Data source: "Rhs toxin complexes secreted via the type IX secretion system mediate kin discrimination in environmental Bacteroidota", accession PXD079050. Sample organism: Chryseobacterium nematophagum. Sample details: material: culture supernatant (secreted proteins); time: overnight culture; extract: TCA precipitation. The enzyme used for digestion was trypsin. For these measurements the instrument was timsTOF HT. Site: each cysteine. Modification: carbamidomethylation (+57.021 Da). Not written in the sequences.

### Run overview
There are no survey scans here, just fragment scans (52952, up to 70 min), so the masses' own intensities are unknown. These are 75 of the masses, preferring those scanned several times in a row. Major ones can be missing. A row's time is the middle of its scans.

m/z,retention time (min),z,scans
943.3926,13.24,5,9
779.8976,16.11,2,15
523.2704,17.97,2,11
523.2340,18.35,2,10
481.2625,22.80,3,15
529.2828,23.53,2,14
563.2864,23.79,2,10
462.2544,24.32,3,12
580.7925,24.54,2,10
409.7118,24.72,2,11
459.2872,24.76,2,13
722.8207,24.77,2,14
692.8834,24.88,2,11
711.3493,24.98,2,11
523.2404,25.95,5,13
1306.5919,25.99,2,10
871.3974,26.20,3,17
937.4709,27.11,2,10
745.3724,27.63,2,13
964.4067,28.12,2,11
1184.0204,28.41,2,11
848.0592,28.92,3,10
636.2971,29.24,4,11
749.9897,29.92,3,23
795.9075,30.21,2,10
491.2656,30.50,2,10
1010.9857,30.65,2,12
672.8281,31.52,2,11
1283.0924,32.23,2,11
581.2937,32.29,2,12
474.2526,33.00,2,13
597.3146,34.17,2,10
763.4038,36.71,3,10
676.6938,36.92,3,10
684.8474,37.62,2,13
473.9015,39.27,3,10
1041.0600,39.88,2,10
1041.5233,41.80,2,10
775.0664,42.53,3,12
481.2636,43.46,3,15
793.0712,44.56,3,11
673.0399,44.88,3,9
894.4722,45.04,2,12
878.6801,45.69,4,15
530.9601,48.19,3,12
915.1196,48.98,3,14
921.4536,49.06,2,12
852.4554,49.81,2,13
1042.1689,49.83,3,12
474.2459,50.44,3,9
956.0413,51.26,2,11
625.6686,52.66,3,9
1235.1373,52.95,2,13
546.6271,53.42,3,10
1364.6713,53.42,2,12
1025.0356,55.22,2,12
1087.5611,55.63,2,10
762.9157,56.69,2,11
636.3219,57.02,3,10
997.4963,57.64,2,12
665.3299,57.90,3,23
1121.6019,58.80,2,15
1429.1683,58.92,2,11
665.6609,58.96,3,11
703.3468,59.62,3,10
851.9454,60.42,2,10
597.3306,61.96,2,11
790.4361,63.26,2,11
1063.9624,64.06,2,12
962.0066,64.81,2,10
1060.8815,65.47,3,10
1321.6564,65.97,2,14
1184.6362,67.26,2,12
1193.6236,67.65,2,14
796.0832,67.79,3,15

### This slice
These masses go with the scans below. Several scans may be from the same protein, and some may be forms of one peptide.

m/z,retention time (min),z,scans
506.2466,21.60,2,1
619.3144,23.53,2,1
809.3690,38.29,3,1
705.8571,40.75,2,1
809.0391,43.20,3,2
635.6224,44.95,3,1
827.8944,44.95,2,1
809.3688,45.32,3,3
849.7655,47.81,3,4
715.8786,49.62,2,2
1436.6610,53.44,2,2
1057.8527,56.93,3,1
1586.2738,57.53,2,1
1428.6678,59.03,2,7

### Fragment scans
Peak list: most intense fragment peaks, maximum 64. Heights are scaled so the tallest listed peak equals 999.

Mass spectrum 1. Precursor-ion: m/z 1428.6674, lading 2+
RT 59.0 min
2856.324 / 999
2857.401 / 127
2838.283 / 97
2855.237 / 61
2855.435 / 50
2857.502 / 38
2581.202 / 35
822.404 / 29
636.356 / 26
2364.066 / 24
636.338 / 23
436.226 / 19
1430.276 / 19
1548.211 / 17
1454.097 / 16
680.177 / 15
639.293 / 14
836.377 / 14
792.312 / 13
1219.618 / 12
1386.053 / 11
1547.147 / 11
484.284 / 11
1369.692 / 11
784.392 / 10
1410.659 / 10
Labelled peaks:
| m/z | ion |
|---|---|
| 436.226 | y3 +NFR |
| 636.338 | y5 +SI |
| 822.404 | y7 +GE |
| 1369.692 | y12 |
| 836.377 | b7-NH3 |
| 2856.324 | precursor |
Candidates, best first:
1) LYNEYGLNSQSSMVSDVFGESINFR: low
From: Hemin receptor (D1632_13560, A0A3M7LAW2), if the peptide is right

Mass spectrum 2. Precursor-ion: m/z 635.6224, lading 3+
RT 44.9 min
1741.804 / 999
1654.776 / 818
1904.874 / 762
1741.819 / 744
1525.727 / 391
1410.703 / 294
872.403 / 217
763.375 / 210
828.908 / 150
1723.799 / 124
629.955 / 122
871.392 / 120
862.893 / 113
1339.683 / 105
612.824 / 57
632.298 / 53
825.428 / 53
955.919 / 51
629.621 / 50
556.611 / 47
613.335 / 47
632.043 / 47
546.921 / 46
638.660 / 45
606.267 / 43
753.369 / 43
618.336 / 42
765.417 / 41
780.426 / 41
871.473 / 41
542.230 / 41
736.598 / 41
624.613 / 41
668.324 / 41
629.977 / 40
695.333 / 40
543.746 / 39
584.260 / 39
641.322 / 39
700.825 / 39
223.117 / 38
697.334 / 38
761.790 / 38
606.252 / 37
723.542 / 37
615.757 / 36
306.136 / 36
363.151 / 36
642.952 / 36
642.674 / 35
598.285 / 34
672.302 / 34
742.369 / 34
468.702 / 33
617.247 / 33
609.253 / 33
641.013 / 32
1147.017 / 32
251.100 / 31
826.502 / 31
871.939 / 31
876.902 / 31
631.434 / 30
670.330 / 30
Labelled peaks:
| m/z | ion |
|---|---|
| 612.824 | y10²⁺ |
| 1339.683 | y11 +D |
| 670.330 | y11²⁺ |
| 1410.703 | y12 +A |
| 1525.727 | y13 +D |
| 763.375 | y13²⁺ |
| 1654.776 | y14 +E |
| 1741.804 | y15 +S |
| 871.392 | y15²⁺ |
| 251.100 | b2 +YS |
| 697.334 | y12-NH3²⁺ |
| 1723.799 | y15-H2O |
| 862.893 | y15-NH3²⁺ |
| 629.621 | precursor-H2O³⁺ |
| 629.955 | precursor-NH3³⁺ |
| 1904.874 | precursor |
Candidates, best first:
1) YSEDADVDRELNGFFK: fairly high
From: Hemin receptor (D1632_13560, A0A3M7LAW2)

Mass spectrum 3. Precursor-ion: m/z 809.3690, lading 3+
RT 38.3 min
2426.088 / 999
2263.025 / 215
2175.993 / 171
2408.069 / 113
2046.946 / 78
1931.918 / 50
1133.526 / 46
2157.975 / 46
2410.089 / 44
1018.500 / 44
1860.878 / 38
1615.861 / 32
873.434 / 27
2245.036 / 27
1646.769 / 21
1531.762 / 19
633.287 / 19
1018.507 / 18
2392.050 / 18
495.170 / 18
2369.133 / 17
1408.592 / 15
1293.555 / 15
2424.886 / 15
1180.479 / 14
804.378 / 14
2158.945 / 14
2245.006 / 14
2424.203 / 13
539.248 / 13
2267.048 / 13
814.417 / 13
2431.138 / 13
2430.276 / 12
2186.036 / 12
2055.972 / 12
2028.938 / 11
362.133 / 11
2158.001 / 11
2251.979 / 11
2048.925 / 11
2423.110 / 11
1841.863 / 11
Relative to scan 2, this peptide measures about 521.24 Da heavier. Shifted by that mass, divided by the ion's charge: scan 2's y10²⁺ to 873.434 (y14²⁺ here), y12 to 1931.918 (y16 here), y13 to 2046.946 (y17 here), y14 to 2175.993 (y18 here), y15 to 2263.025 (y19 here).
Labelled peaks:
| m/z | ion |
|---|---|
| 539.248 | y4 |
| 814.417 | y6 +FK |
| 1018.500 | y8 +GF |
| 1133.526 | y9 +N[Deamidated] |
| 1531.762 | y12 +REL |
| 1646.769 | y13 +D |
| 873.434 | y14²⁺ +V |
| 1860.878 | y15 +D |
| 1931.918 | y16 +A |
| 2046.946 | y17 +D |
| 2175.993 | y18 +E |
| 2263.025 | y19 +S |
| 495.170 | b4 |
| 1180.479 | b10 |
| 1293.555 | b11 +L |
| 1408.592 | b12 +N[Deamidated] |
| 2028.938 | y17-H2O |
| 2157.975 | y18-H2O |
| 2158.945 | y18-NH3 |
| 2245.006 | y19-H2O |
| 362.133 | b3-H2O |
| 2426.088 | precursor |
Candidates, best first:
1) YSEDADVDRELN[Deamidated]GFFKDNYK: high
From: Hemin receptor (D1632_13560, A0A3M7LAW2)

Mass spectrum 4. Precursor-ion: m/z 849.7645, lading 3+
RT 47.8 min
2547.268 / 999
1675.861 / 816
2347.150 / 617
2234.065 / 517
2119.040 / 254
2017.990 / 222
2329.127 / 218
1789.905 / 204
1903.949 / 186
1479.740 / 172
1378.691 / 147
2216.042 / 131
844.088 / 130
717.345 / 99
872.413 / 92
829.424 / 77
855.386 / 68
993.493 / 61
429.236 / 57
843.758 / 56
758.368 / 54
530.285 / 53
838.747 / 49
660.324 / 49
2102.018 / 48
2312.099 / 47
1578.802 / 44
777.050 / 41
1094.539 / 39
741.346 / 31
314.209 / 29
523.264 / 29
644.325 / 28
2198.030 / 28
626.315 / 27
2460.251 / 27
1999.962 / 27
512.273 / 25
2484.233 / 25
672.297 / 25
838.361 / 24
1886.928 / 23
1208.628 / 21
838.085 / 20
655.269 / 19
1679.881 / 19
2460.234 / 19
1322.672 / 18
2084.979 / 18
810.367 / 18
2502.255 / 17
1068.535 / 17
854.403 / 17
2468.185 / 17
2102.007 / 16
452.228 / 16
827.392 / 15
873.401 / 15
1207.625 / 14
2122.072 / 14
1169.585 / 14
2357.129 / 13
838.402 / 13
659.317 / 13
Labelled peaks:
| m/z | ion |
|---|---|
| 452.228 | y3 +YNR |
| 523.264 | y4 +A |
| 660.324 | y5 +H |
| 717.345 | y6 +G |
| 993.493 | y8 +YL |
| 1094.539 | y9 +T |
| 1207.625 | y10 +L |
| 1378.691 | y12 +GN |
| 1479.740 | y13 +T |
| 1578.802 | y14 +V |
| 1675.861 | y15 +P |
| 1789.905 | y16 +N |
| 1903.949 | y17 +N |
| 2017.990 | y18 +N |
| 2119.040 | y19 +T |
| 2234.065 | y20 +D |
| 2347.150 | y21 +L |
| 2460.234 | y22 +L |
| 314.209 | b3 +SLL |
| 429.236 | b4 +D |
| 530.285 | b5 +T |
| 644.325 | b6 +N |
| 758.368 | b7 +N |
| 872.413 | b8 +N |
| 1068.535 | b10 +PV |
| 1169.585 | b11 +T |
| 829.424 | y15-H2O²⁺ |
| 1886.928 | y17-NH3 |
| 2102.007 | y19-NH3 |
| 2216.042 | y20-H2O |
| 2329.127 | y21-H2O |
| 512.273 | b5-H2O |
| 626.315 | b6-H2O |
| 741.346 | b7-NH3 |
| 854.403 | b8-H2O |
| 855.386 | b8-NH3 |
| 843.758 | precursor-H2O³⁺ |
| 844.088 | precursor-NH3³⁺ |
| 2547.268 | precursor |
Candidates, best first:
1) SLLDTNNNPVTGNLTYLGHAYNR: high
From: Hemin receptor (D1632_13560, A0A3M7LAW2)

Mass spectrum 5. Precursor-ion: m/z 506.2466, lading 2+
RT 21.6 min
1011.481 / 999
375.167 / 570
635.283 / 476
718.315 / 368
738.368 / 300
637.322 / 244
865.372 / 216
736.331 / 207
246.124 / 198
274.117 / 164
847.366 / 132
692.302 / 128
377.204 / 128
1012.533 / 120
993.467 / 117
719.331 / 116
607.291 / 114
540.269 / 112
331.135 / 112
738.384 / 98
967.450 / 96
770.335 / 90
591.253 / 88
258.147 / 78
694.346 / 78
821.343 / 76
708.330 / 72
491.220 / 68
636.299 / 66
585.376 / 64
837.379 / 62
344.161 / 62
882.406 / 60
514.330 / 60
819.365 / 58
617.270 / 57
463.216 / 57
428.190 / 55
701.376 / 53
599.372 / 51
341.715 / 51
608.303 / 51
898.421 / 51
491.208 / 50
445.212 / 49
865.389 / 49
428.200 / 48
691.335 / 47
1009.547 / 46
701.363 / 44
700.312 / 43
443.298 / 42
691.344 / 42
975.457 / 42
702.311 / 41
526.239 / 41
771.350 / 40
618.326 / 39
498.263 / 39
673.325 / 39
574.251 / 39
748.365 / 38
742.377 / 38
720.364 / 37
Labelled peaks: nothing assigned
Candidates, best first: none found

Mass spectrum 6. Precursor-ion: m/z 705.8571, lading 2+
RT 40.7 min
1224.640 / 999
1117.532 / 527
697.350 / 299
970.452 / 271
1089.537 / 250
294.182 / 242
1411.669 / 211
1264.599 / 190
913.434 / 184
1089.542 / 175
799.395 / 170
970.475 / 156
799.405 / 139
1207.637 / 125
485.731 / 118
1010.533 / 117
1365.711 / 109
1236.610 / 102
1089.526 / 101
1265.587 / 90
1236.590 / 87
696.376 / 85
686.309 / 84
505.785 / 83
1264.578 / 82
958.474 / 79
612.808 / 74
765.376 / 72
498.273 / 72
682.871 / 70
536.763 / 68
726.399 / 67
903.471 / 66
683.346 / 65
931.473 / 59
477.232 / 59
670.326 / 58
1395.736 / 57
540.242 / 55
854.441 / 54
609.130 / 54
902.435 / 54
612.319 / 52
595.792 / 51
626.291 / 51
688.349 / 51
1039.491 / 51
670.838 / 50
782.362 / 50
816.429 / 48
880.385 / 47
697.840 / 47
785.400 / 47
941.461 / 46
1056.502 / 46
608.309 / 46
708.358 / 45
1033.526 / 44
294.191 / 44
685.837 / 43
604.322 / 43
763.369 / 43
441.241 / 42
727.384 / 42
Labelled peaks:
| m/z | ion |
|---|---|
| 294.182 | y2 +FK |
| 498.273 | y4 +GF |
| 612.319 | y5 +N |
| 854.441 | y7 +EL |
| 1010.533 | y8 +R |
| 1224.640 | y10 +VD |
| 670.326 | y11²⁺ +D |
| 686.309 | b6 |
| 799.395 | b7 +L |
| 913.434 | b8 +N |
| 970.452 | b9 +G |
| 485.731 | b9²⁺ |
| 1117.532 | b10 +F |
| 1264.599 | b11 +F |
| 708.358 | y6-NH3 |
| 540.242 | b5-NH3 |
| 782.362 | b7-NH3 |
| 1089.537 | a10 |
| 697.350 | precursor-NH3²⁺ |
Candidates, best first:
1) ADVDRELNGFFK: high
From: Hemin receptor (D1632_13560, A0A3M7LAW2)

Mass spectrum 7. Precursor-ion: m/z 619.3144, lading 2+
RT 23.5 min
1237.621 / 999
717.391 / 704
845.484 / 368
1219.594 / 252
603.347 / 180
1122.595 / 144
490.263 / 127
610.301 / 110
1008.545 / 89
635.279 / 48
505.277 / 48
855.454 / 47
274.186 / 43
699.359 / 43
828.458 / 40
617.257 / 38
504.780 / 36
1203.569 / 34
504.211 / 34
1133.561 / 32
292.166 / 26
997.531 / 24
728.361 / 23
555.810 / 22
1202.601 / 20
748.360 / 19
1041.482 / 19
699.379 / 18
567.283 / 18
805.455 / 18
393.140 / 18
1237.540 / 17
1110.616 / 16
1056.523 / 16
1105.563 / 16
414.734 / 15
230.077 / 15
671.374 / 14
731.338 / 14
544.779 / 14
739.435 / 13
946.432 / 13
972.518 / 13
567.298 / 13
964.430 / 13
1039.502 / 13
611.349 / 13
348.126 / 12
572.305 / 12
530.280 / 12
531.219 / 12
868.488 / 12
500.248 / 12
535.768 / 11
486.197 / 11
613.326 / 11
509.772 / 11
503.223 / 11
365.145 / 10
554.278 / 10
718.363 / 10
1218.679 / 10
Labelled peaks:
| m/z | ion |
|---|---|
| 274.186 | y2 +VR |
| 490.263 | y4 +SE |
| 603.347 | y5 +L |
| 717.391 | y6 +N |
| 845.484 | y7 +K |
| 1008.545 | y8 +Y |
| 504.780 | y8²⁺ |
| 1122.595 | y9 +N |
| 230.077 | b2 +DN |
| 393.140 | b3 +Y |
| 635.279 | b5 +KN |
| 748.360 | b6 +L |
| 964.430 | b8 +SE |
| 699.379 | y6-H2O |
| 828.458 | y7-NH3 |
| 414.734 | y7-NH3²⁺ |
| 1105.563 | y9-NH3 |
| 503.223 | b4-H2O |
| 504.211 | b4-NH3 |
| 617.257 | b5-H2O |
| 731.338 | b6-NH3 |
| 946.432 | b8-H2O |
| 365.145 | a3 |
| 610.301 | precursor-H2O²⁺ |
| 1237.621 | precursor |
| 292.166 | int. YK |
Candidates, best first:
1) DNYKNLSEVR: high
From: Hemin receptor (D1632_13560, A0A3M7LAW2)

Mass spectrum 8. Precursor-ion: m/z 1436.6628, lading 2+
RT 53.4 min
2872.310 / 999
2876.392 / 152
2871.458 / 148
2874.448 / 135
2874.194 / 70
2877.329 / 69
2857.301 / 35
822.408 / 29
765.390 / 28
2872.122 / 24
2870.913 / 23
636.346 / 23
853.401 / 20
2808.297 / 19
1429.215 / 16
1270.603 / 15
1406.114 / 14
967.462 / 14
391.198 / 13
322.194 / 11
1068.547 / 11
Labelled peaks:
| m/z | ion |
|---|---|
| 636.346 | y5 |
| 765.390 | y6 +E |
| 822.408 | y7 +G |
| 1068.547 | y9 +VF |
| 1270.603 | y11 +SD |
| 391.198 | b3 +LYN |
| 853.401 | b7 |
| 967.462 | b8 +N |
| 2872.310 | precursor |
Candidates, best first:
1) LYNEYGLNSQSSM[Oxidation]VSDVFGESINFR: fairly high
From: Hemin receptor (D1632_13560, A0A3M7LAW2)

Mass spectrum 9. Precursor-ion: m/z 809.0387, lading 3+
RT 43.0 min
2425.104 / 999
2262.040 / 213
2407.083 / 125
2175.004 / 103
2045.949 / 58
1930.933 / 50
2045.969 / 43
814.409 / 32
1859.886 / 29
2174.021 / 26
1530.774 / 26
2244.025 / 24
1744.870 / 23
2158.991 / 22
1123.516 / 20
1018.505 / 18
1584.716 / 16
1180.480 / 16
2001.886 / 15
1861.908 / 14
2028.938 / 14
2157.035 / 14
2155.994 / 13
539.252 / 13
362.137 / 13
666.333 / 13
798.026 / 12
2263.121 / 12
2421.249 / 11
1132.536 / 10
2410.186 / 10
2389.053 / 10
Compared with scan 3, this peptide measures about 0.99 Da lighter. The peaks in common include scan 3's b10, y4, y6 and y8. Moved by the same mass: that scan's y9 to 1132.536, y12 to 1530.774, y15 to 1859.886, y16 to 1930.933, y17 to 2045.949.
Labelled peaks:
| m/z | ion |
|---|---|
| 539.252 | y4 |
| 814.409 | y6 +FK |
| 1018.505 | y8 +GF |
| 1132.536 | y9 +N |
| 1530.774 | y12 +REL |
| 1744.870 | y14 +VD |
| 1859.886 | y15 +D |
| 1930.933 | y16 +A |
| 2045.949 | y17 +D |
| 2175.004 | y18 +E |
| 2262.040 | y19 +S |
| 1180.480 | b10 |
| 2001.886 | b17 |
| 2028.938 | y17-NH3 |
| 2244.025 | y19-H2O |
| 362.137 | b3-H2O |
| 2425.104 | precursor |
Candidates, best first:
1) YSEDADVDRELNGFFKDNYK: high
From: Hemin receptor (D1632_13560, A0A3M7LAW2)

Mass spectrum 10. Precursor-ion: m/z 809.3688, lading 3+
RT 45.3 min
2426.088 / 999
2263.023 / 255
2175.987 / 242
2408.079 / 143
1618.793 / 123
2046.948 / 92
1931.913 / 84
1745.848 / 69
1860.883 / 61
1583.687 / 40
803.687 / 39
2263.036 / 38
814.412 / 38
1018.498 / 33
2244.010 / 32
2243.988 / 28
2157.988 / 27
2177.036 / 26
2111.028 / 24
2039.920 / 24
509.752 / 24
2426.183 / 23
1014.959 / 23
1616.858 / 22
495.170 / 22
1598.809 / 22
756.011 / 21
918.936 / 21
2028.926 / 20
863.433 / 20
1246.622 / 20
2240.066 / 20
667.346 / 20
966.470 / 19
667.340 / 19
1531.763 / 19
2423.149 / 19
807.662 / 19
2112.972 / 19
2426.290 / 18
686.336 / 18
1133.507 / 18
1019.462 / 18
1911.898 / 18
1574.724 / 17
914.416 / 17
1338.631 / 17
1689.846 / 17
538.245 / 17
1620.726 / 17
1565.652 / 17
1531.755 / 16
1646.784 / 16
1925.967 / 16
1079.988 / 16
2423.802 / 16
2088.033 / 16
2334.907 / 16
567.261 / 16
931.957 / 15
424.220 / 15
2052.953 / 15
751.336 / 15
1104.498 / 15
The same precursor as scan 3, but 7 min later. Shared peaks include scan 3's y8, y12, y13, y15, y16, y17, y18 and y19.
Labelled peaks:
| m/z | ion |
|---|---|
| 424.220 | y3 +NYK |
| 667.340 | y5 +KD |
| 814.412 | y6 +F |
| 1018.498 | y8 +GF |
| 509.752 | y8²⁺ |
| 567.261 | y9²⁺ +N[Deamidated] |
| 1246.622 | y10 +L |
| 1531.755 | y12 +RE |
| 1646.784 | y13 +D |
| 1745.848 | y14 +V |
| 1860.883 | y15 +D |
| 1931.913 | y16 +A |
| 966.470 | y16²⁺ |
| 2046.948 | y17 +D |
| 2175.987 | y18 +E |
| 2263.023 | y19 +S |
| 495.170 | b4 |
| 2028.926 | y17-H2O |
| 1014.959 | y17-H2O²⁺ |
| 2157.988 | y18-H2O |
| 1079.988 | y18-NH3²⁺ |
| 803.687 | precursor-NH3³⁺ |
| 2426.088 | precursor |
Candidates, best first:
1) YSEDADVDRELN[Deamidated]GFFKDNYK: high
From: Hemin receptor (D1632_13560, A0A3M7LAW2)

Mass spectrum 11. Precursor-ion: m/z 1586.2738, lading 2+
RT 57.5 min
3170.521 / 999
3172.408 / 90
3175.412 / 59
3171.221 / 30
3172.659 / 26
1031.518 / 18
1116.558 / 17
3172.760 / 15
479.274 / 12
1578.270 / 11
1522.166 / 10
Labelled peaks:
| m/z | ion |
|---|---|
| 1031.518 | y19-H2O²⁺ |
Candidates, best first:
1) FLNVGVNFSNQSIENYVESPGNGNIMISK: low
From: Hemin receptor (D1632_13560, A0A3M7LAW2), if the peptide is right

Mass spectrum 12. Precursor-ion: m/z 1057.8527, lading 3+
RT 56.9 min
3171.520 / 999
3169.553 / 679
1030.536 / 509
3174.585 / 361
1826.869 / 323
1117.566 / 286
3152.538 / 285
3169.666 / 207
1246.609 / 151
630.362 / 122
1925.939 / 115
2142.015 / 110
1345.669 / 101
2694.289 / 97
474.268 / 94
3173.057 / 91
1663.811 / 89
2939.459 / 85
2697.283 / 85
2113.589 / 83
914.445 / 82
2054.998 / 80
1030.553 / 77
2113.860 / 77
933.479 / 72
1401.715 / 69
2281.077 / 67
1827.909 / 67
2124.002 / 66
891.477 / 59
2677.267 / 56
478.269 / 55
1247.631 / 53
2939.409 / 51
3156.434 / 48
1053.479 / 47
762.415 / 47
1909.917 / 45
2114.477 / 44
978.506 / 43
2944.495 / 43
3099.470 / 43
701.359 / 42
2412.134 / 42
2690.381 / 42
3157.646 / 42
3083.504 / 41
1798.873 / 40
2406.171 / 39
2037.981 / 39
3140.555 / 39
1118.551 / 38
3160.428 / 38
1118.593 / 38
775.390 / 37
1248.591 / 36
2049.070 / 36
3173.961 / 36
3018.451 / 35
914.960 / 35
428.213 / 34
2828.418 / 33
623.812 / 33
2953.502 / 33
Labelled peaks:
| m/z | ion |
|---|---|
| 478.269 | y4 |
| 762.415 | y7 +GNI |
| 933.479 | y9 +GN |
| 1030.536 | y10 +P |
| 1117.566 | y11 +S |
| 1246.609 | y12 +E |
| 623.812 | y12²⁺ |
| 1345.669 | y13 +V |
| 2281.077 | y21 |
| 474.268 | b4 |
| 630.362 | b6 +GV |
| 891.477 | b8 +NF |
| 978.506 | b9 +S |
| 1663.811 | b15 |
| 1826.869 | b16 +Y |
| 1925.939 | b17 +V |
| 2054.998 | b18 +E |
| 2142.015 | b19 +S |
| 2694.289 | b25 |
| 2124.002 | b19-H2O |
| 2677.267 | b25-NH3 |
| 1798.873 | a16 |
Candidates, best first:
1) FLNVGVNFSNQSIENYVESPGNGNIMISK: fairly high
From: Hemin receptor (D1632_13560, A0A3M7LAW2)

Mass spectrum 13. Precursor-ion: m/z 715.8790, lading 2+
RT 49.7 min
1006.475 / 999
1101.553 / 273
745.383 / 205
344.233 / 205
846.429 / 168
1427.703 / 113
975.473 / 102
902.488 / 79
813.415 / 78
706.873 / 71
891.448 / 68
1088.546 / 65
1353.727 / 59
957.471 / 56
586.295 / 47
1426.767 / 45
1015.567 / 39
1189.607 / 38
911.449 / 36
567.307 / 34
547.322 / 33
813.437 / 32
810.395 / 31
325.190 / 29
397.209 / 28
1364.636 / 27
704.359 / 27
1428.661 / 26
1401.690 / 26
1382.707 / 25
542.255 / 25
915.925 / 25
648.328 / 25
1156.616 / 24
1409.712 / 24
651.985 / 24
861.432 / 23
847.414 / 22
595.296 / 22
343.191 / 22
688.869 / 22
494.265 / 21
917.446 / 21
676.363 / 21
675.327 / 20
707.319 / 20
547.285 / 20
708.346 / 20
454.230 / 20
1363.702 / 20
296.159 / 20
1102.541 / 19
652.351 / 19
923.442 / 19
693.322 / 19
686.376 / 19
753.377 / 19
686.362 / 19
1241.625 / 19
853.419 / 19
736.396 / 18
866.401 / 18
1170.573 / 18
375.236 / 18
Labelled peaks:
| m/z | ion |
|---|---|
| 547.285 | y3 +WWR |
| 648.328 | y4 +T |
| 745.383 | y5 +P |
| 846.429 | y6 +T |
| 975.473 | y7 +E |
| 1189.607 | y9 +TL |
| 686.376 | b7 |
| 343.191 | y2-H2O |
| 957.471 | y7-H2O |
| 586.295 | y9-H2O²⁺ |
| 325.190 | b4-H2O |
| 706.873 | precursor-H2O²⁺ |
Candidates, best first:
1) LGATLETPTWWR: high
From: Hemin receptor (D1632_13560, A0A3M7LAW2)

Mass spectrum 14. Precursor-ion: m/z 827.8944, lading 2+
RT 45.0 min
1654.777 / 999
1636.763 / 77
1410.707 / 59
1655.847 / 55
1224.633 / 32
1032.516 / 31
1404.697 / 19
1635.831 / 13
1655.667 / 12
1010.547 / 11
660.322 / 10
Labelled peaks:
| m/z | ion |
|---|---|
| 1010.547 | y8 |
| 1224.633 | y10 +VD |
| 1410.707 | y12 +AD |
| 1654.777 | precursor |
Candidates, best first:
1) EDADVDRELNGFFK: low
From: Hemin receptor (D1632_13560, A0A3M7LAW2), if the peptide is right

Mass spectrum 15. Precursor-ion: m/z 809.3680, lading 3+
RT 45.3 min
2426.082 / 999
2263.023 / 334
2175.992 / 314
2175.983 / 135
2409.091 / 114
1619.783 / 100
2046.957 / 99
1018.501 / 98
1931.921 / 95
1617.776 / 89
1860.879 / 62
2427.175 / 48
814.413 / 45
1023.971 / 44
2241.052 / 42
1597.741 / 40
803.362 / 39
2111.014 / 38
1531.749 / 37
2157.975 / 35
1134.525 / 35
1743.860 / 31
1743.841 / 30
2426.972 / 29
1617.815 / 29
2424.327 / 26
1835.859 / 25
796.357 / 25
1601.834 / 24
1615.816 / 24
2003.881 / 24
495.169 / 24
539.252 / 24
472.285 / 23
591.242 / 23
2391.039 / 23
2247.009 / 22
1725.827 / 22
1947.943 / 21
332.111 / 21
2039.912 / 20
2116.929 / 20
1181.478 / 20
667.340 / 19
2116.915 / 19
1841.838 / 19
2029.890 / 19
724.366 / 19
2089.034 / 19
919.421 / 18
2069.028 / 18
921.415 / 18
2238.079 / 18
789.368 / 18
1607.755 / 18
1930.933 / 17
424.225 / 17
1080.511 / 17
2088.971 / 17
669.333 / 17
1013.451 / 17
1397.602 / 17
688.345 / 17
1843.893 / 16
The same precursor as scan 10 and at about the same time. Shared peaks include that scan's y6, y8, y12, y15, y16, y17, y18 and y19.
Labelled peaks:
| m/z | ion |
|---|---|
| 424.225 | y3 +NYK |
| 539.252 | y4 +D |
| 667.340 | y5 +K |
| 814.413 | y6 +F |
| 1018.501 | y8 +GF |
| 1531.749 | y12 |
| 1860.879 | y15 +DVD |
| 1931.921 | y16 +A |
| 2046.957 | y17 +D |
| 1023.971 | y17²⁺ |
| 2175.983 | y18 +E |
| 2263.023 | y19 +S |
| 495.169 | b4 |
| 2116.915 | b18 |
| 2029.890 | y17-NH3 |
| 2157.975 | y18-H2O |
| 803.362 | precursor-H2O³⁺ |
| 2426.082 | precursor |
| 332.111 | int. SED |
Candidates, best first:
1) YSEDADVDRELN[Deamidated]GFFKDNYK: fairly high
From: Hemin receptor (D1632_13560, A0A3M7LAW2)

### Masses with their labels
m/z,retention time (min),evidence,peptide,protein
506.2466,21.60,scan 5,unassigned,-
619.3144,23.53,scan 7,DNYKNLSEVR,Hemin receptor (A0A3M7LAW2)
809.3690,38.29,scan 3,YSEDADVDRELN[Deamidated]GFFKDNYK,Hemin receptor (A0A3M7LAW2)
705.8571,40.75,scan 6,ADVDRELNGFFK,Hemin receptor (A0A3M7LAW2)
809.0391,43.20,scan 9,YSEDADVDRELNGFFKDNYK,Hemin receptor (A0A3M7LAW2)
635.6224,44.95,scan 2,YSEDADVDRELNGFFK,Hemin receptor (A0A3M7LAW2)
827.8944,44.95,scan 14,EDADVDRELNGFFK (uncertain),"Hemin receptor (A0A3M7LAW2), if the peptide is right"
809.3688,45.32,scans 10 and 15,YSEDADVDRELN[Deamidated]GFFKDNYK,Hemin receptor (A0A3M7LAW2)
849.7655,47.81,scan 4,SLLDTNNNPVTGNLTYLGHAYNR,Hemin receptor (A0A3M7LAW2)
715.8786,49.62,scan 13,LGATLETPTWWR,Hemin receptor (A0A3M7LAW2)
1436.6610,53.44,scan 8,LYNEYGLNSQSSM[Oxidation]VSDVFGESINFR,Hemin receptor (A0A3M7LAW2)
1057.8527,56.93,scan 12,FLNVGVNFSNQSIENYVESPGNGNIMISK,Hemin receptor (A0A3M7LAW2)
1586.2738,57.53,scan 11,FLNVGVNFSNQSIENYVESPGNGNIMISK (uncertain),"Hemin receptor (A0A3M7LAW2), if the peptide is right"
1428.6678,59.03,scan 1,LYNEYGLNSQSSMVSDVFGESINFR (uncertain),"Hemin receptor (A0A3M7LAW2), if the peptide is right"

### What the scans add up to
- Scans 2, 3, 4, 6, 7, 8, 9, 10, 12, 13 and 15: 8 peptides of Hemin receptor (D1632_13560, A0A3M7LAW2). These scans cover residues 115-166, 247-258, 262-286 and 318-343 of its 476 residues. Scans 1, 11 and 14 may belong here too.